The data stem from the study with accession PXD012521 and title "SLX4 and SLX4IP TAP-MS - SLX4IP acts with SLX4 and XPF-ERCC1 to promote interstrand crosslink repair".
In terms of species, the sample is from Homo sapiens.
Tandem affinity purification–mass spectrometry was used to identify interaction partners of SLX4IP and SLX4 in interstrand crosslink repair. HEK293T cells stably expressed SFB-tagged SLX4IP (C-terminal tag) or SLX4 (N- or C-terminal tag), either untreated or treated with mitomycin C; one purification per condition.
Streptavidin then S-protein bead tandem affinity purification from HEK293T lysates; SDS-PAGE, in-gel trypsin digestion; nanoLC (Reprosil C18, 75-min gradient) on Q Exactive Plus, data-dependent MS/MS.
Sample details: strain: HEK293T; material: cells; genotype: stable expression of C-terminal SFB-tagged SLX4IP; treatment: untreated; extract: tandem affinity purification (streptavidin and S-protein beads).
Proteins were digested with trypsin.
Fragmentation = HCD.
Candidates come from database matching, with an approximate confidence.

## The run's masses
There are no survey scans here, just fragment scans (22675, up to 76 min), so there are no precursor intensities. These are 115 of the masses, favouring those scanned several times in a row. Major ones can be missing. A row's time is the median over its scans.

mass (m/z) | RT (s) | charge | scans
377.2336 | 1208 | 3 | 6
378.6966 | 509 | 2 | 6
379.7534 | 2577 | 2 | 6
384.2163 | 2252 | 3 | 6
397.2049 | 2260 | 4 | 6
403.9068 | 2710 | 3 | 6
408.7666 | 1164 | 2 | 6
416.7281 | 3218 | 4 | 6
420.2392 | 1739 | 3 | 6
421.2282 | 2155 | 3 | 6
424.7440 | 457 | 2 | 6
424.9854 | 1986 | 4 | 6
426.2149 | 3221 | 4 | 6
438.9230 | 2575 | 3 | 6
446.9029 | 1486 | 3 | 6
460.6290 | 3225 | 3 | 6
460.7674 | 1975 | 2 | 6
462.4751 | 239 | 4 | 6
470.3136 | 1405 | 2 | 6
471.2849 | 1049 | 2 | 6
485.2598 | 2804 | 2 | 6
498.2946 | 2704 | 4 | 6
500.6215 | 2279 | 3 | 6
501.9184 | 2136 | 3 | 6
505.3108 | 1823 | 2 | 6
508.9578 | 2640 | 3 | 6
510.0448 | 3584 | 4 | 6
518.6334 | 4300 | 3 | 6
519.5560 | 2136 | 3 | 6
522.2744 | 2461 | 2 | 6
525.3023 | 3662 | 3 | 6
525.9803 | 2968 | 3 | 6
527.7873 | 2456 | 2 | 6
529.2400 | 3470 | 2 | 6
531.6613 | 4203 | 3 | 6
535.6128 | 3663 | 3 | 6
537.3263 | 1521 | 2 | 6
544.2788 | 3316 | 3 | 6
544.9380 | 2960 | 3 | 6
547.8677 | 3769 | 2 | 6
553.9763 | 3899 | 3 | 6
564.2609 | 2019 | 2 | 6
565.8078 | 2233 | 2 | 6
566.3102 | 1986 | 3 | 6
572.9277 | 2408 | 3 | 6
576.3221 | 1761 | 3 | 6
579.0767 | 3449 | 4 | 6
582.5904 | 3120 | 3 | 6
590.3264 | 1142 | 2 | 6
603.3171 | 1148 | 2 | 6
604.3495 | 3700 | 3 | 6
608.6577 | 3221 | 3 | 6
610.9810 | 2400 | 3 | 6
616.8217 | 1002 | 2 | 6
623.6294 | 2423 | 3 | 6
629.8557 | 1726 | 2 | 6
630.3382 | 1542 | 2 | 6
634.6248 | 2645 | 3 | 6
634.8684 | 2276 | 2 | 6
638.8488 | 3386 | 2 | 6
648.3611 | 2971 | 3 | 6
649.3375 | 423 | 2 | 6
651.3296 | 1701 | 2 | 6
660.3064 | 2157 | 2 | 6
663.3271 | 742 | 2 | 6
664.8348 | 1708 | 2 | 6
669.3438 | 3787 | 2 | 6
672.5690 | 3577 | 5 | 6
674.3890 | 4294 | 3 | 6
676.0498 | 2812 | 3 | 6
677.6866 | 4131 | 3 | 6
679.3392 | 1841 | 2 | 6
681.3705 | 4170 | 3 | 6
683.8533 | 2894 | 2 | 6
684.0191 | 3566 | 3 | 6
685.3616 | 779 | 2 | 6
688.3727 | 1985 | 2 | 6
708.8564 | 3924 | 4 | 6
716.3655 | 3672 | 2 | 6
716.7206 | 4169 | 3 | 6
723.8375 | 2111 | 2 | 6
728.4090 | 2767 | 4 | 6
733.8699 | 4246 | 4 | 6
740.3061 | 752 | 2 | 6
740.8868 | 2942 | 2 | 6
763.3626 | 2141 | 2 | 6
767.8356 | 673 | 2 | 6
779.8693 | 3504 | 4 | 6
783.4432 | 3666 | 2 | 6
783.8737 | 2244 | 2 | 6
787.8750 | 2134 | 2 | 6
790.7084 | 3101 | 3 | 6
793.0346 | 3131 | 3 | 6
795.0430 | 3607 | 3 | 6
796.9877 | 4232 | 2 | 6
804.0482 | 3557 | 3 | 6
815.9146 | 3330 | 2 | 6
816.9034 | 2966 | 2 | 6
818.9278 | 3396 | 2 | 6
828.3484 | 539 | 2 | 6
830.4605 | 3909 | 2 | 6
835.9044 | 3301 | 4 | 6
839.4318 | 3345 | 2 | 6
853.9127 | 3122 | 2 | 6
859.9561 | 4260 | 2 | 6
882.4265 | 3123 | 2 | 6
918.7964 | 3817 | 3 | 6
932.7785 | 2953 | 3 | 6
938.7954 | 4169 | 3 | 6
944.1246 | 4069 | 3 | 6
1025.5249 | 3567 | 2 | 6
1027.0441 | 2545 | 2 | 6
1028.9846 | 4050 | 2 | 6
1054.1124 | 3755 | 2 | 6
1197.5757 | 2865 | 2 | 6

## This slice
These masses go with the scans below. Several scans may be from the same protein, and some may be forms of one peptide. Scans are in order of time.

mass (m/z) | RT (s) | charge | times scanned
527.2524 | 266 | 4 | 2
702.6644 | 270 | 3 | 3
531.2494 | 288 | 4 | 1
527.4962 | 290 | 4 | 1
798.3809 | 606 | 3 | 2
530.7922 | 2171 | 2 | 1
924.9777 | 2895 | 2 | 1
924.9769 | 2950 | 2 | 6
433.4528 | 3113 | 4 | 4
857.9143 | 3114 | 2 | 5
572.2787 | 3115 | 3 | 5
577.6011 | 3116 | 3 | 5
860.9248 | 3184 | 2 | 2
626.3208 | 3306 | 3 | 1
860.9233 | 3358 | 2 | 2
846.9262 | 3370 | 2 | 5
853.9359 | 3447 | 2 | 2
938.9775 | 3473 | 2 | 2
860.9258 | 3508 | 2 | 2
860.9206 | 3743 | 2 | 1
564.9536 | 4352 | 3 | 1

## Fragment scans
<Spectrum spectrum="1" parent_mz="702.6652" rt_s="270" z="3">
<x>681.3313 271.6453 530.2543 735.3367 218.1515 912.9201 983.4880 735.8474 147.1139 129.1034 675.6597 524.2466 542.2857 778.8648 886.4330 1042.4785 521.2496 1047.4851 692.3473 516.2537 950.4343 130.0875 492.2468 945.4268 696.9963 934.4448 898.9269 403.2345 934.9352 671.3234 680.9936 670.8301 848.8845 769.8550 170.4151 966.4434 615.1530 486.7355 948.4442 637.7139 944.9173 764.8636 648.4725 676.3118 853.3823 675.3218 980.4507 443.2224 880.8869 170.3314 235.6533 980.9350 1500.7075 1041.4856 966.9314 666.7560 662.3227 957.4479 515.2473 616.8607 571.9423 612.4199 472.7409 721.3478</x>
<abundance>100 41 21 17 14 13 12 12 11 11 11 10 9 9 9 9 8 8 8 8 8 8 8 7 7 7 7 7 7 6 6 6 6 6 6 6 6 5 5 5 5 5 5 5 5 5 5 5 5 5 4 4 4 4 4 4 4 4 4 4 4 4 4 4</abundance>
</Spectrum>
Sequences that fit:
1. RRNDGQASSSPPSESM[+15.9949]GQAK | almost certain, 99%
Annotation: 681.3313 [parent-CH4SO 3+], 271.6453 [b4 2+], 530.2543 [b10 2+], 735.3367 [b14 2+], 218.1515 [y2], 983.4880 [y10-CH4SO], 147.1139 [y1], 129.1034 [y1-H2O], 524.2466 [y10 2+], 542.2857 [b4], 778.8648 [b15 2+], 886.4330 [y9-CH4SO], 1042.4785 [b10-NH3], 521.2496 [b10-H2O 2+], 1047.4851 [y10], 950.4343 [y9], 130.0875 [y1-NH3], 492.2468 [y10-CH4SO 2+], 945.4268 [b18 2+ isotope], 696.9963 [parent-NH3 3+], 403.2345 [y4], 670.8301 [b13 2+], 769.8550 [b15-H2O 2+], 966.4434 [y19-H2O 2+], 486.7355 [b9 2+], 944.9173 [b18 2+], 853.3823 [y8], 980.4507 [b19 2+], 443.2224 [b8 2+], 880.8869 [b17 2+], 1500.7075 [y16-CH4SO], 1041.4856 [b10-H2O], 966.9314 [y19-NH3 2+], 662.3227 [b13-NH3 2+], 515.2473 [y10-H2O 2+]

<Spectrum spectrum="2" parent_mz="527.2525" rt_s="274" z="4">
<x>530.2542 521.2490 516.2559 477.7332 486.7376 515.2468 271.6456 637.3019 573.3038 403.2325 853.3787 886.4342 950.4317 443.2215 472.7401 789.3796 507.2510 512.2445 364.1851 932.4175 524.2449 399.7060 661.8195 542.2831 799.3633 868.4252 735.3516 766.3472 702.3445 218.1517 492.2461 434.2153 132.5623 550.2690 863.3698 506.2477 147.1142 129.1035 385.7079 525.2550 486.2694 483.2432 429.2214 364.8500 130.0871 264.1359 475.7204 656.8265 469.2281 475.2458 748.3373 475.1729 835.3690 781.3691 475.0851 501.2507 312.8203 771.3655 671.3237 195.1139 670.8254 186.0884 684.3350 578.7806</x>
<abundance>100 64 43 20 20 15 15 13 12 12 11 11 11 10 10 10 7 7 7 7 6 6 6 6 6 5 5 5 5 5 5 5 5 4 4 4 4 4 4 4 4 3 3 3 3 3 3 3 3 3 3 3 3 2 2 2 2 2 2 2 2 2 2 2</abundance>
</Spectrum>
Same neutral mass as scan 1, at another charge and at about the same time. Recurring here: that scan's b13 2+, b14 2+, y1, y2, y4, y8, y9 and y10 2+.
Sequences that fit:
1. RRNDGQASSSPPSESM[+15.9949]GQAK | almost certain, 99%
Annotation: 530.2542 [b10 2+], 521.2490 [b10-H2O 2+], 477.7332 [b9-H2O 2+], 486.7376 [b9 2+], 515.2468 [y10-H2O 2+], 271.6456 [b4 2+], 637.3019 [y6], 573.3038 [y6-CH4SO], 403.2325 [y4], 853.3787 [y8], 886.4342 [y9-CH4SO], 950.4317 [y9], 443.2215 [b8 2+], 789.3796 [y8-CH4SO], 364.1851 [b6 2+], 932.4175 [y9-H2O], 524.2449 [y10 2+], 399.7060 [b7 2+], 661.8195 [b13-H2O 2+], 542.2831 [b4], 735.3516 [b14 2+], 766.3472 [y7], 702.3445 [y7-CH4SO], 218.1517 [y2], 492.2461 [y10-CH4SO 2+], 434.2153 [b8-H2O 2+], 550.2690 [y5], 147.1142 [y1], 129.1035 [y1-H2O], 525.2550 [b4-NH3], 486.2694 [y5-CH4SO], 130.0871 [y1-NH3], 475.7204 [y9 2+], 748.3373 [y7-H2O], 835.3690 [y8-H2O], 781.3691 [b7-NH3], 671.3237 [b13 2+ isotope], 195.1139 [internal-PP], 670.8254 [b13 2+], 186.0884 [internal-GQ], 578.7806 [b11 2+]

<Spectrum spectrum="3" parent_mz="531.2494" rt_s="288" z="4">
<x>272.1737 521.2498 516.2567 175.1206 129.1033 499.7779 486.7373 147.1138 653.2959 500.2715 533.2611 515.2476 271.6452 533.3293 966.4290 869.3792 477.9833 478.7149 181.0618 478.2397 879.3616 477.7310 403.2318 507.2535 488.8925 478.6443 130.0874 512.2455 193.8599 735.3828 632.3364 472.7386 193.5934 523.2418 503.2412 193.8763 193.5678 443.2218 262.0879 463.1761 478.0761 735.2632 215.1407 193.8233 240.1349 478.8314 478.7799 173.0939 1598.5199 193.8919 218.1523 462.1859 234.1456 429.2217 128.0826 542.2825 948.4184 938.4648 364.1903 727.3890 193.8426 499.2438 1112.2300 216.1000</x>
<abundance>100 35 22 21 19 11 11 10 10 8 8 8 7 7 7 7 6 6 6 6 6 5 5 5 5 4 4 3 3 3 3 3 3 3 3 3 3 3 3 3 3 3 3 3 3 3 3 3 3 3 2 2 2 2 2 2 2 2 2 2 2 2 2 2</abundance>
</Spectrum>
Compared with scan 2, this peptide measures about 15.99 Da heavier. Recurring here: that scan's b4, b4 2+, b6 2+, b8 2+, b9 2+, y1, y2 and y4. Shifted by that mass: scan 2's y6 to 653.2959, y8 to 869.3792, y9 to 966.4290.
Sequences that fit:
1. RRNDGQASSSPPSESM[+31.9898]GQAK | highly likely, 85%
2. none of these | less likely, 15%
Annotation: 521.2498 [b10-H2O 2+], 129.1033 [y1-H2O], 486.7373 [b9 2+], 147.1138 [y1], 653.2959 [y6], 271.6452 [b4 2+], 966.4290 [y9], 869.3792 [y8], 477.7310 [b9-H2O 2+], 403.2318 [y4], 130.0874 [y1-NH3], 523.2418 [y10-H2O 2+], 443.2218 [b8 2+], 218.1523 [y2], 542.2825 [b4], 948.4184 [y9-H2O], 364.1903 [b6 2+]

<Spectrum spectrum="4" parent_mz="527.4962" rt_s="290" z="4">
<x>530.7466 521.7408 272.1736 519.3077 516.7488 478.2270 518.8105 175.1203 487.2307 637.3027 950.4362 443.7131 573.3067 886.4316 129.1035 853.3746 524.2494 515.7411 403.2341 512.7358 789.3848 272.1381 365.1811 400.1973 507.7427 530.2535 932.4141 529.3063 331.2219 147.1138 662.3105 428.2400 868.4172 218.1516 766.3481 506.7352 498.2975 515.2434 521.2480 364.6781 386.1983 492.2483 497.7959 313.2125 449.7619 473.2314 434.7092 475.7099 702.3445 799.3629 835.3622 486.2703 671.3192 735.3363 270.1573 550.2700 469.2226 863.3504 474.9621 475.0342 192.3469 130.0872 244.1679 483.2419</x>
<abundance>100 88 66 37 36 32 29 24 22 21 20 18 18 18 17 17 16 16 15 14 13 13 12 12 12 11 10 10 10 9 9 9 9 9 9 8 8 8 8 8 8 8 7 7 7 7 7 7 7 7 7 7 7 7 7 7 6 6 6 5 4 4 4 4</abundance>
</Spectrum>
Against scan 2, the neutral mass is about 0.97 Da heavier. The peaks in common include that scan's y2, y4, y5, y6, y7, y8, y9 and y10 2+. Moved by the same mass, divided by the ion's charge: that scan's b4 2+ to 272.1381, b6 2+ to 364.6781, b7 2+ to 400.1973, b8 2+ to 443.7131, b9 2+ to 487.2307.
Sequences that fit:
1. RRN[+0.9840]DGQASSSPPSESM[+15.9949]GQAK | almost certain, 98%
Annotation: 530.7466 [b10 2+], 521.7408 [b10-H2O 2+], 478.2270 [b9-H2O 2+], 487.2307 [b9 2+], 637.3027 [y6], 950.4362 [y9], 443.7131 [b8 2+], 573.3067 [y6-CH4SO], 886.4316 [y9-CH4SO], 129.1035 [y1-H2O], 853.3746 [y8], 524.2494 [y10 2+], 403.2341 [y4], 789.3848 [y8-CH4SO], 272.1381 [b4 2+], 400.1973 [b7 2+], 932.4141 [y9-H2O], 147.1138 [y1], 662.3105 [b13-H2O 2+], 428.2400 [b3], 868.4172 [b8-H2O], 218.1516 [y2], 766.3481 [y7], 515.2434 [y10-H2O 2+], 364.6781 [b6 2+], 492.2483 [y10-CH4SO 2+], 313.2125 [b2], 434.7092 [b8-H2O 2+], 702.3445 [y7-CH4SO], 835.3622 [y8-H2O], 486.2703 [y5-CH4SO], 671.3192 [b13 2+], 550.2700 [y5], 130.0872 [y1-NH3]

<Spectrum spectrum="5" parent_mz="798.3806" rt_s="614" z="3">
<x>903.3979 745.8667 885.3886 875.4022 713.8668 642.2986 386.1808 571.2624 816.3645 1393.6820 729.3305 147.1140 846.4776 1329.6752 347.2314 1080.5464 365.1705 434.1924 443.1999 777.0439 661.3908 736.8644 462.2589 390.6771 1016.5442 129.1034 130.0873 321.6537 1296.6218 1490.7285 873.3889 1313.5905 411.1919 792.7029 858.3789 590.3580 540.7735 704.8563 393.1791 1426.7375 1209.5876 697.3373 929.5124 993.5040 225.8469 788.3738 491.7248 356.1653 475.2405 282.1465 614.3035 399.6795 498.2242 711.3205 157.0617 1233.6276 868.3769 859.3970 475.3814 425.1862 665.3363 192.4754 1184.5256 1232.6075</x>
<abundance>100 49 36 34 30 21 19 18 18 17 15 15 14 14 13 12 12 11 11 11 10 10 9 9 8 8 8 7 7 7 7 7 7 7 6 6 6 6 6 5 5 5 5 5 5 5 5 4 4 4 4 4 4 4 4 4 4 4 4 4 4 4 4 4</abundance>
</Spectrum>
Sequences that fit:
1. RNDGQASSSPPSESM[+15.9949]GQAKDSIK | almost certain, 99%
Annotation: 903.3979 [b9], 745.8667 [y14 2+], 885.3886 [b9-H2O], 875.4022 [a9], 713.8668 [y14-CH4SO 2+], 642.2986 [b6], 386.1808 [b3], 571.2624 [b5], 816.3645 [b8], 1393.6820 [y13], 729.3305 [b7], 147.1140 [y1], 846.4776 [y8], 1329.6752 [y13-CH4SO], 347.2314 [y3], 1080.5464 [y10], 365.1705 [b7 2+], 443.1999 [b4], 777.0439 [parent-CH4SO 3+], 661.3908 [y6], 736.8644 [y14-H2O 2+], 462.2589 [y4], 1016.5442 [y10-CH4SO], 129.1034 [y1-H2O], 130.0873 [y1-NH3], 321.6537 [b6 2+], 1296.6218 [y12], 1490.7285 [y14], 1313.5905 [b13], 411.1919 [internal-PPSE], 792.7029 [parent-NH3 3+], 590.3580 [y5], 540.7735 [y10 2+], 1209.5876 [y11], 697.3373 [y13 2+], 929.5124 [y9-CH4SO], 993.5040 [y9], 788.3738 [a8], 491.7248 [b10-H2O 2+], 356.1653 [b7-H2O 2+], 282.1465 [internal-SPP], 614.3035 [a6], 399.6795 [b8-H2O 2+], 498.2242 [internal-PPSES], 711.3205 [b7-H2O], 425.1862 [b4-H2O], 665.3363 [y13-CH4SO 2+], 1184.5256 [b12]

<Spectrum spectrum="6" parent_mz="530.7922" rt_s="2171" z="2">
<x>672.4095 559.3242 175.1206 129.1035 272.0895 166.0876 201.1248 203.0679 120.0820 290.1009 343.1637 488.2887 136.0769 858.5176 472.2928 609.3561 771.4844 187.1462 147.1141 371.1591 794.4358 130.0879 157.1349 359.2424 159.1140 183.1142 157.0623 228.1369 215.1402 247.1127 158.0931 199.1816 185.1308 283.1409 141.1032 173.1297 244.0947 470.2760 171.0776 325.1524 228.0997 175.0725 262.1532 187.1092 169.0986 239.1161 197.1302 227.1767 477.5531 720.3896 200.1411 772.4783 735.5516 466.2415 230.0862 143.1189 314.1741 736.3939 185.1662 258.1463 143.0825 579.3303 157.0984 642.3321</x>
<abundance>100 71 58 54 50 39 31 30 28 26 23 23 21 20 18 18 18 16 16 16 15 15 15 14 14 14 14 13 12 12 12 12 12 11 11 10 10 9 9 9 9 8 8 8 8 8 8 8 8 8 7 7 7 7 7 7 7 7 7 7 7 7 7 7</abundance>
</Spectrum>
Sequences that fit:
1. SDSVIAEIAR | almost certain, 99%
Annotation: 672.4095 [y6], 559.3242 [y5], 175.1206 [y1], 272.0895 [b3-H2O], 203.0679 [b2], 290.1009 [b3], 488.2887 [y4], 858.5176 [y8], 771.4844 [y7], 371.1591 [b4-H2O], 157.1349 [internal-IA-CO], 359.2424 [y3], 159.1140 [internal-SV-CO], 158.0931 [y1-NH3], 185.1308 [internal-IA], 470.2760 [y4-H2O], 175.0725 [a2], 187.1092 [internal-SV], 169.0986 [internal-SV-H2O], 314.1741 [internal-IAE]

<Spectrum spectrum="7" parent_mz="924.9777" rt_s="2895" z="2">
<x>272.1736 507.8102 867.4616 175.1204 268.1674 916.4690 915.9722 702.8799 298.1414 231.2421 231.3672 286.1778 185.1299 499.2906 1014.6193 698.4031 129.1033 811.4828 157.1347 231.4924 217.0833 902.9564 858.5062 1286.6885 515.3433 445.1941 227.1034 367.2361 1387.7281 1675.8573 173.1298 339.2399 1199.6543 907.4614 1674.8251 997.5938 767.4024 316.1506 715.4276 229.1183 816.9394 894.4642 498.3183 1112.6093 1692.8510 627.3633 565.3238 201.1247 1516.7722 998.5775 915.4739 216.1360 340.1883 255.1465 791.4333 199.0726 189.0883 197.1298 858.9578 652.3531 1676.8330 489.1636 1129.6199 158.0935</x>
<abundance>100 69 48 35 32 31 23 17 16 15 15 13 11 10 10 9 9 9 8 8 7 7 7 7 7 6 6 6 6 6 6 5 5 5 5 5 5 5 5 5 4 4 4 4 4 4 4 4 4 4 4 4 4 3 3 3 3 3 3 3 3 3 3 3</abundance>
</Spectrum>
Sequences that fit:
1. DTVETSSDSVIAEIARR | almost certain, 99%
Annotation: 507.8102 [y9 2+], 867.4616 [y16 2+], 175.1204 [y1], 916.4690 [parent-NH3 2+], 915.9722 [parent-H2O 2+], 702.8799 [y13 2+], 298.1414 [b3-H2O], 185.1299 [internal-IA], 499.2906 [y9-NH3 2+], 1014.6193 [y9], 698.4031 [y6-NH3], 811.4828 [y7-NH3], 157.1347 [internal-IA-CO], 217.0833 [b2], 1286.6885 [y12-NH3], 515.3433 [y4], 445.1941 [b4], 1387.7281 [y13-NH3], 173.1298 [internal-TV-CO], 1199.6543 [y11-NH3], 1674.8251 [b16], 997.5938 [y9-NH3], 767.4024 [y14 2+], 316.1506 [b3], 715.4276 [y6], 229.1183 [internal-VE], 816.9394 [y15 2+], 498.3183 [y4-NH3], 1112.6093 [y10-NH3], 627.3633 [y5-NH3], 565.3238 [y10 2+], 201.1247 [internal-TV], 1516.7722 [y14-NH3], 199.0726 [b2-H2O], 189.0883 [a2], 858.9578 [y16-NH3 2+], 652.3531 [y12 2+], 158.0935 [y1-NH3]

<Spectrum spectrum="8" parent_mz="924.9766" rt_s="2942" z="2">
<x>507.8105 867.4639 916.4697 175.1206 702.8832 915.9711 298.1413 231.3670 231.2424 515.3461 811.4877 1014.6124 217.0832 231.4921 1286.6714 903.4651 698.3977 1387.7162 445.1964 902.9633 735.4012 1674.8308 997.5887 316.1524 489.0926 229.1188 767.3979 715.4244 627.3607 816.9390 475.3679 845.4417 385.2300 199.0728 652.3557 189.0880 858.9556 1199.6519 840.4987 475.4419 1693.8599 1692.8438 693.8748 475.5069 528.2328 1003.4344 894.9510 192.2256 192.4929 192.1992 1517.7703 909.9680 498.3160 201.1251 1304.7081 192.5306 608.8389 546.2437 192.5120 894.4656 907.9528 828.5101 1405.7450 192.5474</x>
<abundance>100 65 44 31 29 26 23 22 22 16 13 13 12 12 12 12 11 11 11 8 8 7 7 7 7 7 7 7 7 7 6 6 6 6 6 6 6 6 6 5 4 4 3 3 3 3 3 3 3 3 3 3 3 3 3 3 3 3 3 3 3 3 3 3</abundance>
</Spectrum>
The same precursor as scan 7. Recurring here: scan 7's y6, y9, y9 2+, y12 2+, y13 2+, y14 2+, y15 2+ and y16 2+.
Sequences that fit:
1. DTVETSSDSVIAEIARR | almost certain, 99%
Annotation: 507.8105 [y9 2+], 867.4639 [y16 2+], 916.4697 [parent-NH3 2+], 175.1206 [y1], 702.8832 [y13 2+], 915.9711 [parent-H2O 2+], 298.1413 [b3-H2O], 515.3461 [y4], 811.4877 [y7-NH3], 1014.6124 [y9], 217.0832 [b2], 1286.6714 [y12-NH3], 698.3977 [y6-NH3], 1387.7162 [y13-NH3], 445.1964 [b4], 1674.8308 [b16], 997.5887 [y9-NH3], 316.1524 [b3], 229.1188 [internal-VE], 767.3979 [y14 2+], 715.4244 [y6], 627.3607 [y5-NH3], 816.9390 [y15 2+], 385.2300 [y3-NH3], 199.0728 [b2-H2O], 652.3557 [y12 2+], 189.0880 [a2], 858.9556 [y16-NH3 2+], 1199.6519 [y11-NH3], 693.8748 [y13-H2O 2+], 528.2328 [b5-H2O], 1003.4344 [b10-H2O], 498.3160 [y4-NH3], 201.1251 [internal-TV], 608.8389 [y11 2+], 546.2437 [b5], 828.5101 [y7]

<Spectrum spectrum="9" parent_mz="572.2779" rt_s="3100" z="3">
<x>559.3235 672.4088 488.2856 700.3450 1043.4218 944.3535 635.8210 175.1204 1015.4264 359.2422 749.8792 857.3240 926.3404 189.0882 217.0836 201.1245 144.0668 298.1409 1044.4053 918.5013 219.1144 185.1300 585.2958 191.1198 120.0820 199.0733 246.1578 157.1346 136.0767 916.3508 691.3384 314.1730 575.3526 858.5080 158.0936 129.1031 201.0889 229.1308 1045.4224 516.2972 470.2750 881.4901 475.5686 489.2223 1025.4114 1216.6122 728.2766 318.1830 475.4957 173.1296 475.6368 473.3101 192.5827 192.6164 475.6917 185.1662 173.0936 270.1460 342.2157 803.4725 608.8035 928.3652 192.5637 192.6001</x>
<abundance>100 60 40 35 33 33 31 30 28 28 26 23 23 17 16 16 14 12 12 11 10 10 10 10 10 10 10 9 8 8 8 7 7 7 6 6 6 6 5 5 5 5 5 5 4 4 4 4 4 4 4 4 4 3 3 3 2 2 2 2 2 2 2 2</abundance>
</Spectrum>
Compared with scan 8, the neutral mass is about 134.13 Da lighter. The peaks in common include that scan's b2 and y1. Moved by the same mass, divided by the ion's charge: that scan's y12 2+ to 585.2958 (y11 2+ here), y13 2+ to 635.8210 (y12 2+ here), y14 2+ to 700.3450 (y13 2+ here), y15 2+ to 749.8792 (y14 2+ here).
Sequences that fit:
1. DTVETSSDSVIAEIAR with a sodium ion in place of a proton (+21.982 Da) (unlocalised) | highly likely, 90%
Annotation: 559.3235 [y5], 672.4088 [y6], 488.2856 [y4], 700.3450 [y13 2+], 1043.4218 [b10], 944.3535 [b9], 635.8210 [y12 2+], 175.1204 [y1], 1015.4264 [a10], 359.2422 [y3], 749.8792 [y14 2+], 857.3240 [b8], 926.3404 [b9-H2O], 189.0882 [a2], 217.0836 [b2], 201.1245 [internal-TV], 298.1409 [b3-H2O], 185.1300 [internal-IA], 585.2958 [y11 2+], 199.0733 [b2-H2O], 246.1578 [y2], 157.1346 [internal-IA-CO], 691.3384 [y13-H2O 2+], 314.1730 [internal-IAE], 858.5080 [y8], 158.0936 [y1-NH3], 201.0889 [internal-AE], 229.1308 [y2-NH3], 470.2750 [y4-H2O], 1025.4114 [b10-H2O], 173.1296 [internal-TV-CO], 173.0936 [internal-AE-CO], 342.2157 [y3-NH3]

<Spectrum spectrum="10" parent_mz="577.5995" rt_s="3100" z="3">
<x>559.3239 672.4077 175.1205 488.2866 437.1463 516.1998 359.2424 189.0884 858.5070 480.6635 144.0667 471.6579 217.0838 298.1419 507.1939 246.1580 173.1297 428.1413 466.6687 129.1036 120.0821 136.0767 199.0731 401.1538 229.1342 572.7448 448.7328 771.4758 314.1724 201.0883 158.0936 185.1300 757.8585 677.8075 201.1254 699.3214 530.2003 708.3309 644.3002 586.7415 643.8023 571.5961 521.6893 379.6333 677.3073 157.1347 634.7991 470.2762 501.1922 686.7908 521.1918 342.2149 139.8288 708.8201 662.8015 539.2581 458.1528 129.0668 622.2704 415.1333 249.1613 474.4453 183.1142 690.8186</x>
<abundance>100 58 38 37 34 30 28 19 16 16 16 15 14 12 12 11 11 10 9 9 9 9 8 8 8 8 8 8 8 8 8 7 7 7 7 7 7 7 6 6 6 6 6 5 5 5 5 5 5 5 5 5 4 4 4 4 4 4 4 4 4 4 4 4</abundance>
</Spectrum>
Compared with scan 9, this peptide measures about 15.96 Da heavier. Recurring here: that scan's b2, y1, y2, y3, y4, y5, y6 and y8. Shifted by that mass, divided by the ion's charge: that scan's y12 2+ to 643.8023, y13 2+ to 708.3309, y14 2+ to 757.8585.
Sequences that fit:
1. DTVETSSDSVIAEIAR with a calcium ion in place of two protons (+37.947 Da) (unlocalised) | highly likely, 90%
Annotation: 559.3239 [y5], 672.4077 [y6], 175.1205 [y1], 488.2866 [y4], 359.2424 [y3], 189.0884 [a2], 858.5070 [y8], 217.0838 [b2], 298.1419 [b3-H2O], 246.1580 [y2], 173.1297 [internal-TV-CO], 199.0731 [b2-H2O], 229.1342 [y2-NH3], 771.4758 [y7], 314.1724 [internal-IAE], 201.0883 [internal-AE], 158.0936 [y1-NH3], 185.1300 [internal-IA], 757.8585 [y14 2+], 201.1254 [internal-TV], 699.3214 [y13-H2O 2+], 708.3309 [y13 2+], 644.3002 [y12 2+ isotope], 643.8023 [y12 2+], 571.5961 [parent-H2O 3+], 157.1347 [internal-IA-CO], 634.7991 [y12-H2O 2+], 470.2762 [y4-H2O], 342.2149 [y3-NH3], 539.2581 [y15 3+], 183.1142 [internal-TV-H2O]

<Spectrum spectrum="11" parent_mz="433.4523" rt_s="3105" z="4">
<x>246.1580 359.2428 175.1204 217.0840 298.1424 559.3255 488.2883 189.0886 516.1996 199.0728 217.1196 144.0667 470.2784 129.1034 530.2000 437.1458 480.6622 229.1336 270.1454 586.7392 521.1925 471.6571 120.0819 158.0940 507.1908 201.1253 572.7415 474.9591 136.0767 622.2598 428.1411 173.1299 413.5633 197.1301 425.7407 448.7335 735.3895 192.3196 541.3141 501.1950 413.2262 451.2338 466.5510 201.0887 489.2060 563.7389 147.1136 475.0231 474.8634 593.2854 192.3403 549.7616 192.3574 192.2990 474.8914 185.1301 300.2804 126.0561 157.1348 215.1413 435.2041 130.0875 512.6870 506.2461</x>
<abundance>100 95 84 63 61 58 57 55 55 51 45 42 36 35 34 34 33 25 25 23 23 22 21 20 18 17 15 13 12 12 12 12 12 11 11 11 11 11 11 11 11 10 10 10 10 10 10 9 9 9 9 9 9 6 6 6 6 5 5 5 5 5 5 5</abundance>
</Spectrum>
Same neutral mass as scan 10, at another charge and at about the same time. The peaks in common include that scan's b2, y1, y2, y3, y4 and y5.
Sequences that fit:
1. DTVETSSDSVIAEIAR, carrying a calcium ion in place of two protons (+37.947 Da) at an undetermined site | highly likely, 90%
Annotation: 246.1580 [y2], 359.2428 [y3], 175.1204 [y1], 217.0840 [b2], 298.1424 [b3-H2O], 559.3255 [y5], 488.2883 [y4], 189.0886 [a2], 199.0728 [b2-H2O], 470.2784 [y4-H2O], 229.1336 [y2-NH3], 158.0940 [y1-NH3], 201.1253 [internal-TV], 173.1299 [internal-TV-CO], 541.3141 [y5-H2O], 201.0887 [internal-AE], 593.2854 [y11 2+], 549.7616 [y10 2+], 185.1301 [internal-IA], 157.1348 [internal-IA-CO], 506.2461 [y9 2+]

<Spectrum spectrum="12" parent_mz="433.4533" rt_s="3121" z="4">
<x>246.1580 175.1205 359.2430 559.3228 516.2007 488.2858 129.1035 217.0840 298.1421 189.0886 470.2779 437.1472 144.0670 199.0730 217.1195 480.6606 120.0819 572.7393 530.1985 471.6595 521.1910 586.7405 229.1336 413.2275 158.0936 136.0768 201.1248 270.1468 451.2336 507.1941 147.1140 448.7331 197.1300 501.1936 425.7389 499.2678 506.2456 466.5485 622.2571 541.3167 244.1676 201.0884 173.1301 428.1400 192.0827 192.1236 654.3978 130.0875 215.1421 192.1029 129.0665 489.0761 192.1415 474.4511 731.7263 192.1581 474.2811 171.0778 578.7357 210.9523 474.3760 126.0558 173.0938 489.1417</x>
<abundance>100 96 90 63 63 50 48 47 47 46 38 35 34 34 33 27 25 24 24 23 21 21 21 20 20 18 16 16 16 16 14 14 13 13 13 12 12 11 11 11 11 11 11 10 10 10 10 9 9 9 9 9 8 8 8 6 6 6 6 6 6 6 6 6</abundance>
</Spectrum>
Sequences that fit:
1. DTVETSSDSVIAEIAR with a potassium ion in place of a proton (+37.956 Da) (unlocalised) | about even, 40%
2. none of these | about even, 60%
Annotation: 246.1580 [y2], 175.1205 [y1], 359.2430 [y3], 559.3228 [y5], 488.2858 [y4], 217.0840 [b2], 298.1421 [b3-H2O], 189.0886 [a2], 470.2779 [y4-H2O], 199.0730 [b2-H2O], 229.1336 [y2-NH3], 158.0936 [y1-NH3], 201.1248 [internal-TV], 506.2456 [y9 2+], 541.3167 [y5-H2O], 201.0884 [internal-AE], 173.1301 [internal-TV-CO], 654.3978 [y6-H2O], 173.0938 [internal-AE-CO]

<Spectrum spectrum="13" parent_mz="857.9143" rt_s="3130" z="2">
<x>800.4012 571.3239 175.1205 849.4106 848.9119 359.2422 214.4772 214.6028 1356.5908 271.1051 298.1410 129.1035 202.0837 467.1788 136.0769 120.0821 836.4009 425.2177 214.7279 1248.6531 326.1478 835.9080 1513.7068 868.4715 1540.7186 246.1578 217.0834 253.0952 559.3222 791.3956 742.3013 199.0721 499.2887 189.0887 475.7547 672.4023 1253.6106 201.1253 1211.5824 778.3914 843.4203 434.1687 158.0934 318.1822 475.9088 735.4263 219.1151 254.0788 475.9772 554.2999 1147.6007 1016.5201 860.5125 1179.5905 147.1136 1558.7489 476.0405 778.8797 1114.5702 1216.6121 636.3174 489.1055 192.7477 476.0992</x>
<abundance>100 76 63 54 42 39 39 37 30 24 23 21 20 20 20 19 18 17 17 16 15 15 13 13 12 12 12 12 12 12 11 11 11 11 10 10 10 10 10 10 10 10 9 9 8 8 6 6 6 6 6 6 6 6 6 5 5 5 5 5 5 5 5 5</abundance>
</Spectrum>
The same neutral mass as scan 9, at another charge. A modification may sit on another residue here, which would move the fragments between the two sites. The peaks in common include that scan's b2, y1, y2, y3, y5 and y6.
Sequences that fit:
1. DTVETSSDSVIAEIAR plus a sodium ion in place of a proton (+21.982 Da), site not determined | highly likely, 90%
Annotation: 800.4012 [y15 2+], 175.1205 [y1], 849.4106 [parent-NH3 2+], 848.9119 [parent-H2O 2+], 359.2422 [y3], 1356.5908 [b13], 298.1410 [b3-H2O], 467.1788 [b4], 1248.6531 [y12], 1540.7186 [b15], 246.1578 [y2], 217.0834 [b2], 559.3222 [y5], 791.3956 [y15-H2O 2+], 199.0721 [b2-H2O], 189.0887 [a2], 672.4023 [y6], 201.1253 [internal-TV], 158.0934 [y1-NH3], 1147.6007 [y11]

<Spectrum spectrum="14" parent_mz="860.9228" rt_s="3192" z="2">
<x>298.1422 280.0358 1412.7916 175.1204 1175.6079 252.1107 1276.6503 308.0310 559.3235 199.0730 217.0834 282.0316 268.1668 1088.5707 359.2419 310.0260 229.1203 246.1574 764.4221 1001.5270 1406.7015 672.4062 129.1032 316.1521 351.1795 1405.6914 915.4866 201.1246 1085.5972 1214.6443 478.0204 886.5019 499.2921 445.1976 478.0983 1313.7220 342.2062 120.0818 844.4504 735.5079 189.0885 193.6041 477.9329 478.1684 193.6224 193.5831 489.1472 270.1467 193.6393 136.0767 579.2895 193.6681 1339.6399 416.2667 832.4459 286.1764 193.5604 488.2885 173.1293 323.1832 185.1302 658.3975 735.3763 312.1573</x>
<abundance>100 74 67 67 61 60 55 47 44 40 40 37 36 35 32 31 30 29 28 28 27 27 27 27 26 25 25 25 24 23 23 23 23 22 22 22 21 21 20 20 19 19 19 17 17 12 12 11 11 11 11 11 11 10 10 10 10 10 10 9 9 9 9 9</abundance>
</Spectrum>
Against scan 13, the neutral mass is about 6.02 Da heavier. The peaks in common include scan 13's b2, y1, y2, y3, y5 and y6.
Sequences that fit:
1. DTVETSSDS[+27.9949]VIAEIAR | highly likely, 90%
Annotation: 298.1422 [b3-H2O], 175.1204 [y1], 1175.6079 [y11], 1276.6503 [y12], 559.3235 [y5], 199.0730 [b2-H2O], 217.0834 [b2], 1088.5707 [y10], 359.2419 [y3], 229.1203 [internal-VE], 246.1574 [y2], 1001.5270 [y9], 1406.7015 [y13 isotope], 672.4062 [y6], 316.1521 [b3], 1405.6914 [y13], 201.1246 [internal-TV], 886.5019 [y8], 445.1976 [b4], 189.0885 [a2], 579.2895 [y11-H2O 2+], 488.2885 [y4], 173.1293 [internal-TV-CO], 185.1302 [internal-IA]

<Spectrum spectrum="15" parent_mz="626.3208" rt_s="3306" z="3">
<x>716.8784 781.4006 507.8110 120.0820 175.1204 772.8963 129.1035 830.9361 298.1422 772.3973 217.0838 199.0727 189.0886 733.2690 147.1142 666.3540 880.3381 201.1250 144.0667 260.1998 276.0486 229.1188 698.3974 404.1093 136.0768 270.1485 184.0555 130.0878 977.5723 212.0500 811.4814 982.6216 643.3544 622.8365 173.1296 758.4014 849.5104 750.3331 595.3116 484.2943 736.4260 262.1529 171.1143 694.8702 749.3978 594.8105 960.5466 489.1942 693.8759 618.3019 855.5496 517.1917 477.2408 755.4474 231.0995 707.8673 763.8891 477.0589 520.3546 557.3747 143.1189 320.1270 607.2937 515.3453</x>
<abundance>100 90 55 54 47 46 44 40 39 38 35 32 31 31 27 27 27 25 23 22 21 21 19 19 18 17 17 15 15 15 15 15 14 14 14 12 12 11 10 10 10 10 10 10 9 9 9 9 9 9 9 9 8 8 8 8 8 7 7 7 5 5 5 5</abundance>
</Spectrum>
Relative to scan 7, the neutral mass is about 28.00 Da heavier. The peaks in common include scan 7's b2, y1, y4 and y9 2+. Shifted by that mass, divided by the ion's charge: that scan's y12 2+ to 666.3540, y13 2+ to 716.8784, y14 2+ to 781.4006, y15 2+ to 830.9361.
Sequences that fit:
1. DTVETSS[+27.9949]DSVIAEIARR | more likely than not, 80%
2. none of these | less likely, 20%
Annotation: 716.8784 [y13 2+], 781.4006 [y14 2+], 507.8110 [y9 2+], 175.1204 [y1], 772.8963 [y14-H2O 2+ isotope], 830.9361 [y15 2+], 298.1422 [b3-H2O], 772.3973 [y14-H2O 2+], 217.0838 [b2], 199.0727 [b2-H2O], 189.0886 [a2], 666.3540 [y12 2+], 201.1250 [internal-TV], 229.1188 [internal-VE], 698.3974 [y6-NH3], 811.4814 [y7-NH3], 622.8365 [y11 2+], 173.1296 [internal-TV-CO], 231.0995 [internal-ET], 707.8673 [y13-H2O 2+], 515.3453 [y4]

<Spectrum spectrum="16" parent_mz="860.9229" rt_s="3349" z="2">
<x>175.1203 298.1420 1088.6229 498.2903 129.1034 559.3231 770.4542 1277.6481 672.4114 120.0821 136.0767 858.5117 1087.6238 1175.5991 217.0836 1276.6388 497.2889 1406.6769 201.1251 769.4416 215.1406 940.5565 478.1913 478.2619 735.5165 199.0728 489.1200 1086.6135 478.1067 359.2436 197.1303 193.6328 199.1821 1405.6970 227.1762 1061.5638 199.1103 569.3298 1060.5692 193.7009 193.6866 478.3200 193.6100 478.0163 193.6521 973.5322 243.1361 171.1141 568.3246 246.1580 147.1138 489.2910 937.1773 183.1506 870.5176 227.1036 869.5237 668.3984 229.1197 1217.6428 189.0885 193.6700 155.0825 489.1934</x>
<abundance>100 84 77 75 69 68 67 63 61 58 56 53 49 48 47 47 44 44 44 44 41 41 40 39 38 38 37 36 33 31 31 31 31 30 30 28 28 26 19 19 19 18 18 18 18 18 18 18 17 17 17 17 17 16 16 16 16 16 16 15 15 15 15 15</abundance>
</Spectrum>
The same precursor as scan 14, but 3 min later. A modification may sit on another residue here, which would move the fragments between the two sites. The peaks in common include scan 14's y1, y2, y3, y5, y6, y11, y12 and y13.
Sequences that fit:
1. DTVETS[+27.9949]SDSVIAEIAR | highly likely, 85%
2. none of these | less likely, 15%
Annotation: 175.1203 [y1], 298.1420 [b3-H2O], 559.3231 [y5], 1277.6481 [y12 isotope], 672.4114 [y6], 858.5117 [y8], 1175.5991 [y11], 217.0836 [b2], 1276.6388 [y12], 478.2619 [y9-H2O 2+], 199.0728 [b2-H2O], 359.2436 [y3], 1405.6970 [y13], 1060.5692 [y10], 973.5322 [y9], 246.1580 [y2], 189.0885 [a2]

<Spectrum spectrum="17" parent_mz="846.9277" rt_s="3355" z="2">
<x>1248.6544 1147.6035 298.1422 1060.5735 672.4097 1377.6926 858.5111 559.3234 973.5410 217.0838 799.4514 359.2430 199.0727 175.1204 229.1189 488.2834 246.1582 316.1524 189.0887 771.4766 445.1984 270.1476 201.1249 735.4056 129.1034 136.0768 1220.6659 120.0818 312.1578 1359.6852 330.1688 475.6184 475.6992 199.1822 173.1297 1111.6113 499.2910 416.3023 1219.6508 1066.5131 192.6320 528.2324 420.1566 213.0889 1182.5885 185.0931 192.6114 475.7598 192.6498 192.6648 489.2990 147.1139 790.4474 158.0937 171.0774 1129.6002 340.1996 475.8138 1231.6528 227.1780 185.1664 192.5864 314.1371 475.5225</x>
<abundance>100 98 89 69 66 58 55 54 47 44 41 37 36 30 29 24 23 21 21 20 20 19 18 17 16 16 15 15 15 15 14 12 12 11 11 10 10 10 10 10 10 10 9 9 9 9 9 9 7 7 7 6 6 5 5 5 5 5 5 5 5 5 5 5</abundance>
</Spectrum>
Relative to scan 9, the neutral mass is about 21.97 Da lighter. The peaks in common include that scan's b2, y1, y2, y3, y4, y5, y6 and y8.
Sequences that fit:
1. DTVETSSDSVIAEIAR | almost certain, 99%
Annotation: 1248.6544 [y12], 1147.6035 [y11], 298.1422 [b3-H2O], 1060.5735 [y10], 672.4097 [y6], 1377.6926 [y13], 858.5111 [y8], 559.3234 [y5], 973.5410 [y9], 217.0838 [b2], 359.2430 [y3], 199.0727 [b2-H2O], 175.1204 [y1], 229.1189 [internal-VE], 488.2834 [y4], 246.1582 [y2], 316.1524 [b3], 189.0887 [a2], 771.4766 [y7], 445.1984 [b4], 201.1249 [internal-TV], 312.1578 [internal-TVE-H2O], 1359.6852 [y13-H2O], 330.1688 [internal-TVE], 173.1297 [internal-TV-CO], 528.2324 [b5-H2O], 158.0937 [y1-NH3], 1129.6002 [y11-H2O]

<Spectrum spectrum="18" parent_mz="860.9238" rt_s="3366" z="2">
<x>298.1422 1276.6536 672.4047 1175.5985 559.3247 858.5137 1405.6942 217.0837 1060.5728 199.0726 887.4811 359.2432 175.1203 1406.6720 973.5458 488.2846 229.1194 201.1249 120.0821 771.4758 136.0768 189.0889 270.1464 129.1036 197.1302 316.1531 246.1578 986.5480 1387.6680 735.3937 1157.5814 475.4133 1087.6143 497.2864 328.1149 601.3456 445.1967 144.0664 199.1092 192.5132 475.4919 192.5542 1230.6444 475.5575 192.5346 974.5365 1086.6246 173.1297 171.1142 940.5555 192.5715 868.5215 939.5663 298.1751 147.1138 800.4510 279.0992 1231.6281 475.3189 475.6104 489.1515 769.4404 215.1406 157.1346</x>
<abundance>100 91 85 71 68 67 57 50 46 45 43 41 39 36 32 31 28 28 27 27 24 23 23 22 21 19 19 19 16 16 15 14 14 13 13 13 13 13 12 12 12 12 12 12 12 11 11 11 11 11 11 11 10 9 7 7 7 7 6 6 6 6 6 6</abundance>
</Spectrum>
Same precursor as scan 16 and at about the same time. Shared peaks include that scan's y5, y6, y8, y9, y10, y11, y12 and y13.
Sequences that fit:
1. DTVETS[+27.9949]SDSVIAEIAR | highly likely, 90%
Annotation: 298.1422 [b3-H2O], 1276.6536 [y12], 672.4047 [y6], 1175.5985 [y11], 559.3247 [y5], 858.5137 [y8], 1405.6942 [y13], 217.0837 [b2], 1060.5728 [y10], 199.0726 [b2-H2O], 359.2432 [y3], 175.1203 [y1], 973.5458 [y9], 488.2846 [y4], 229.1194 [internal-VE], 201.1249 [internal-TV], 771.4758 [y7], 189.0889 [a2], 316.1531 [b3], 246.1578 [y2], 1157.5814 [y11-H2O], 445.1967 [b4], 173.1297 [internal-TV-CO]

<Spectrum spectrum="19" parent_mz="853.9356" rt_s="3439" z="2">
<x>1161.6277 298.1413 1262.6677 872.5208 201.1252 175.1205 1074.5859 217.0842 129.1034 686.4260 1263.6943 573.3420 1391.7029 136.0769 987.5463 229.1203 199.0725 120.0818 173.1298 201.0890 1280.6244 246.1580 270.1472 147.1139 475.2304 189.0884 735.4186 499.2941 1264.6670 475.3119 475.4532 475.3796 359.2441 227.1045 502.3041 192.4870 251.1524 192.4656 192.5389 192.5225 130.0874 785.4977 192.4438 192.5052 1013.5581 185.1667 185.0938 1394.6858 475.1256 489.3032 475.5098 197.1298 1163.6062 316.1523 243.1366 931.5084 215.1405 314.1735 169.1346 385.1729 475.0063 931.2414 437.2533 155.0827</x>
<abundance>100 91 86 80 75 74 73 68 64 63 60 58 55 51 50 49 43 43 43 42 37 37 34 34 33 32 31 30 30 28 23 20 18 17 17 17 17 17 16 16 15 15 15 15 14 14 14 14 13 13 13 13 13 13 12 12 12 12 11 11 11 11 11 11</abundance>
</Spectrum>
Against scan 17, this peptide measures about 14.02 Da heavier. Recurring here: scan 17's b2, b3, y1, y2 and y3. Shifted by that mass: scan 17's y4 to 502.3041, y5 to 573.3420, y6 to 686.4260, y7 to 785.4977, y8 to 872.5208.
Sequences that fit:
1. DTVETSSDSVIAE[+14.0157]IAR | highly likely, 90%
Annotation: 1161.6277 [y11], 298.1413 [b3-H2O], 1262.6677 [y12], 872.5208 [y8], 201.1252 [internal-TV], 175.1205 [y1], 1074.5859 [y10], 217.0842 [b2], 686.4260 [y6], 573.3420 [y5], 1391.7029 [y13], 987.5463 [y9], 229.1203 [internal-VE], 199.0725 [b2-H2O], 173.1298 [internal-TV-CO], 246.1580 [y2], 189.0884 [a2], 359.2441 [y3], 502.3041 [y4], 785.4977 [y7], 316.1523 [b3]

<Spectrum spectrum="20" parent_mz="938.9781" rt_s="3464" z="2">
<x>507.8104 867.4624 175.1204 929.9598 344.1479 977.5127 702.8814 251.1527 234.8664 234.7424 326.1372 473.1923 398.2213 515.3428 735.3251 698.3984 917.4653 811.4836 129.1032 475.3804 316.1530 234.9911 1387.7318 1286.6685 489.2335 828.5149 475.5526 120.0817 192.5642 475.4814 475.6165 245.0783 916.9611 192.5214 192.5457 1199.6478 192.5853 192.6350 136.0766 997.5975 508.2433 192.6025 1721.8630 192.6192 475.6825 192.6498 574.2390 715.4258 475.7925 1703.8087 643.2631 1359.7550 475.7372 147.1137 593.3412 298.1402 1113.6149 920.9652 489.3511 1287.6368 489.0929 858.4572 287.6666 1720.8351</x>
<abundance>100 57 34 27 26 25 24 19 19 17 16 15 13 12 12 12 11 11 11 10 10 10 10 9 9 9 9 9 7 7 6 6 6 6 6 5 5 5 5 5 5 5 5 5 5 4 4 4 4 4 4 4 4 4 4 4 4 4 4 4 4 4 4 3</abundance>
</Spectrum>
Compared with scan 7, this peptide measures about 28.00 Da heavier. The peaks in common include scan 7's y1, y4, y6, y9 2+, y13 2+ and y16 2+. Shifted by that mass: scan 7's b2 to 245.0783, b3 to 344.1479, b4 to 473.1923.
Sequences that fit:
1. [+27.9949]-DTVETSSDSVIAEIARR | highly likely, 90%
Annotation: 507.8104 [y9 2+], 867.4624 [y16 2+], 175.1204 [y1], 929.9598 [parent-H2O 2+], 344.1479 [b3], 702.8814 [y13 2+], 326.1372 [b3-H2O], 473.1923 [b4], 515.3428 [y4], 698.3984 [y6-NH3], 811.4836 [y7-NH3], 316.1530 [a3], 1387.7318 [y13-NH3], 1286.6685 [y12-NH3], 828.5149 [y7], 245.0783 [b2], 1199.6478 [y11-NH3], 574.2390 [b5], 715.4258 [y6], 643.2631 [b6-H2O], 858.4572 [y16-H2O 2+]

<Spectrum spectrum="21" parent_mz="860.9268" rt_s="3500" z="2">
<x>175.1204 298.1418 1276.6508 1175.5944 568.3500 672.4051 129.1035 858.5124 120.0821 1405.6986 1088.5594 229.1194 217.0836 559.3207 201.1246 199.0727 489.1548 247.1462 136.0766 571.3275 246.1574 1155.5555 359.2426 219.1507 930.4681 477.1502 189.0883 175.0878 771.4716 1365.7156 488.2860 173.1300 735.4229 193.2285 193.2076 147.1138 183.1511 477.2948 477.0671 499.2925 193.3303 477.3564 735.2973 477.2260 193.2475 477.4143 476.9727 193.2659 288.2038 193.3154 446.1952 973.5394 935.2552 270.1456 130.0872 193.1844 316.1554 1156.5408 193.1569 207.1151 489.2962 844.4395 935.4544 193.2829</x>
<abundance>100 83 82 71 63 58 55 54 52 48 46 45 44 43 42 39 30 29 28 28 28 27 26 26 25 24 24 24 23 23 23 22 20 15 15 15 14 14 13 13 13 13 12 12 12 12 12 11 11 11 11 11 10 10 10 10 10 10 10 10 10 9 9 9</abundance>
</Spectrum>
The same precursor as scan 18, but 2 min later. A modification may sit on another residue here, which would move the fragments between the two sites. Shared peaks include that scan's y5, y6, y7, y8, y9, y11, y12 and y13.
Sequences that fit:
1. DTVETSS[+27.9949]DSVIAEIAR | highly likely, 90%
Annotation: 175.1204 [y1], 298.1418 [b3-H2O], 1276.6508 [y12], 1175.5944 [y11], 672.4051 [y6], 858.5124 [y8], 1405.6986 [y13], 1088.5594 [y10], 229.1194 [internal-VE], 217.0836 [b2], 559.3207 [y5], 201.1246 [internal-TV], 199.0727 [b2-H2O], 246.1574 [y2], 359.2426 [y3], 189.0883 [a2], 771.4716 [y7], 488.2860 [y4], 173.1300 [internal-TV-CO], 973.5394 [y9], 316.1554 [b3]

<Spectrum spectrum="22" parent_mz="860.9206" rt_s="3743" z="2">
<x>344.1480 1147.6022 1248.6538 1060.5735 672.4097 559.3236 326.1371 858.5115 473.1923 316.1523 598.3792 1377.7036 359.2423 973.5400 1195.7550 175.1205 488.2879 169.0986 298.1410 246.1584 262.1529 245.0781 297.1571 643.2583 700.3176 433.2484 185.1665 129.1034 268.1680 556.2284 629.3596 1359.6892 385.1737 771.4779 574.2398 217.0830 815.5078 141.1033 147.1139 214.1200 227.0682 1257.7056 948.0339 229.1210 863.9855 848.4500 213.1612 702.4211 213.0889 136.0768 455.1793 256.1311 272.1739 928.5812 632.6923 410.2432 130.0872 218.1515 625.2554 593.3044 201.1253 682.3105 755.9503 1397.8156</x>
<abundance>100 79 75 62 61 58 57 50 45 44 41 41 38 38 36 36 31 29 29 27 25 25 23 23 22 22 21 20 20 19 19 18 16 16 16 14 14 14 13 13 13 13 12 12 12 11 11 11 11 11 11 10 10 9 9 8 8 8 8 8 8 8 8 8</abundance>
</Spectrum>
The same precursor as scan 14, but 9 min later. A modification may sit on another residue here, which would move the fragments between the two sites. The peaks in common include that scan's y1, y2, y3, y4, y5 and y6.
Sequences that fit:
1. [+27.9949]-DTVETSSDSVIAEIAR | highly likely, 85%
2. DT[+27.9949]VETSSDSVIAEIAR | less likely, 5%
These differ only in where the modification sits.
Annotation for the leading candidate: 344.1480 [b3], 1147.6022 [y11], 1248.6538 [y12], 1060.5735 [y10], 672.4097 [y6], 559.3236 [y5], 326.1371 [b3-H2O], 858.5115 [y8], 473.1923 [b4], 316.1523 [a3], 1377.7036 [y13], 359.2423 [y3], 973.5400 [y9], 175.1205 [y1], 488.2879 [y4], 246.1584 [y2], 245.0781 [b2], 643.2583 [b6-H2O], 185.1665 [internal-VI-CO], 556.2284 [b5-H2O], 1359.6892 [y13-H2O], 771.4779 [y7], 574.2398 [b5], 217.0830 [a2], 227.0682 [b2-H2O], 229.1210 [internal-VE], 213.1612 [internal-VI], 455.1793 [b4-H2O], 201.1253 [internal-TV]

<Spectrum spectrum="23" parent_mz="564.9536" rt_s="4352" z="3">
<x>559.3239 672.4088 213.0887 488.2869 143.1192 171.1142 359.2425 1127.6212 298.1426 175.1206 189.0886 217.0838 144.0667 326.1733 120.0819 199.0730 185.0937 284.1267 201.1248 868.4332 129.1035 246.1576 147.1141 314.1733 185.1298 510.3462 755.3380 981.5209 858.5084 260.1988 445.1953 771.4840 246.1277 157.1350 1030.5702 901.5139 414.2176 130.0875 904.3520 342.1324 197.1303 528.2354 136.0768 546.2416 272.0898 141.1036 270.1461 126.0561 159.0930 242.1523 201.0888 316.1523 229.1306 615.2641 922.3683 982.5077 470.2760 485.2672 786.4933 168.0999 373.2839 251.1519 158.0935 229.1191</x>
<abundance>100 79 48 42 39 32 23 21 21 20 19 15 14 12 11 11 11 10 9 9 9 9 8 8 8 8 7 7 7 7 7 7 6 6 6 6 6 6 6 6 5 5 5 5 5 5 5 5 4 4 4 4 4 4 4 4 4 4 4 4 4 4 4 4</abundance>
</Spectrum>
Same neutral mass as scan 17, in a different charge state, but 17 min later. The peaks in common include that scan's y1, y2, y3, y4, y5, y6, y7 and y8.
Sequences that fit:
1. DTVETSSDSVIAEIAR | almost certain, 99%
Annotation: 559.3239 [y5], 672.4088 [y6], 488.2869 [y4], 359.2425 [y3], 298.1426 [b3-H2O], 175.1206 [y1], 189.0886 [a2], 217.0838 [b2], 199.0730 [b2-H2O], 201.1248 [internal-TV], 246.1576 [y2], 314.1733 [internal-IAE], 185.1298 [internal-IA], 858.5084 [y8], 445.1953 [b4], 771.4840 [y7], 157.1350 [internal-IA-CO], 904.3520 [b9-H2O], 528.2354 [b5-H2O], 546.2416 [b5], 201.0888 [internal-AE], 316.1523 [b3], 229.1306 [y2-NH3], 615.2641 [b6-H2O], 922.3683 [b9], 470.2760 [y4-H2O], 158.0935 [y1-NH3], 229.1191 [internal-VE]
Likely co-fragmented peptide: GLAPDLPEDLYHLIK (3+), giving 147.1141 [y1], 171.1142 [b2], 242.1523 [b3], 260.1988 [y2], 373.2839 [y3], 510.3462 [y4], 786.4933 [y6], 901.5139 [y7], 1030.5702 [y8], 1127.6212 [y9]

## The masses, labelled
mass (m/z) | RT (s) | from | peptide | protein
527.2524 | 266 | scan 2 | RRNDGQASSSPPSESM[+15.9949]GQAK | SLX4IP
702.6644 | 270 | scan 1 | RRNDGQASSSPPSESM[+15.9949]GQAK | SLX4IP
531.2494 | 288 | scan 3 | RRNDGQASSSPPSESM[+31.9898]GQAK | SLX4IP
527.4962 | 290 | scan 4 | RRN[+0.9840]DGQASSSPPSESM[+15.9949]GQAK | SLX4IP
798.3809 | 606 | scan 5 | RNDGQASSSPPSESM[+15.9949]GQAKDSIK | SLX4IP
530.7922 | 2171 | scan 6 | SDSVIAEIAR | SLX4IP
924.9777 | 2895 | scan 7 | DTVETSSDSVIAEIARR | SLX4IP
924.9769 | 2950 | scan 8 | DTVETSSDSVIAEIARR | SLX4IP
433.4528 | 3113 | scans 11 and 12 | DTVETSSDSVIAEIAR with a calcium ion in place of two protons (+37.947 Da); the site is not settled | SLX4IP
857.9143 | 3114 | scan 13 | DTVETSSDSVIAEIAR with a sodium ion in place of a proton (+21.982 Da); the site is not settled | SLX4IP
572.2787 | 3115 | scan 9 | DTVETSSDSVIAEIAR with a sodium ion in place of a proton (+21.982 Da) (unlocalised) | SLX4IP
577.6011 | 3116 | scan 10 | DTVETSSDSVIAEIAR plus a calcium ion in place of two protons (+37.947 Da), site not determined | SLX4IP
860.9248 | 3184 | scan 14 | DTVETSSDS[+27.9949]VIAEIAR | SLX4IP
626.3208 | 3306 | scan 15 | DTVETSS[+27.9949]DSVIAEIARR (uncertain) | SLX4IP, if the peptide is right
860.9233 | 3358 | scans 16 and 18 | DTVETS[+27.9949]SDSVIAEIAR | SLX4IP
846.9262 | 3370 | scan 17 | DTVETSSDSVIAEIAR | SLX4IP
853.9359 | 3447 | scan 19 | DTVETSSDSVIAE[+14.0157]IAR | SLX4IP
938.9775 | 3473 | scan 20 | [+27.9949]-DTVETSSDSVIAEIARR | SLX4IP
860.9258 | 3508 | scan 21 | DTVETSS[+27.9949]DSVIAEIAR | SLX4IP
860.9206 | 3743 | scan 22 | [+27.9949]-DTVETSSDSVIAEIAR (site uncertain) | SLX4IP
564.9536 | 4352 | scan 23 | DTVETSSDSVIAEIAR | SLX4IP

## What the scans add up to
- Scans 1, 2, 3, 4, 5, 6, 7, 8, 9, 10, 11, 13, 14, 16, 17, 18, 19, 20, 21, 22 and 23: 5 peptides of Protein SLX4IP (SLX4IP, Q5VYV7). These scans cover residues 188-227 of its 408 residues. Scans 12 and 15 may belong here too.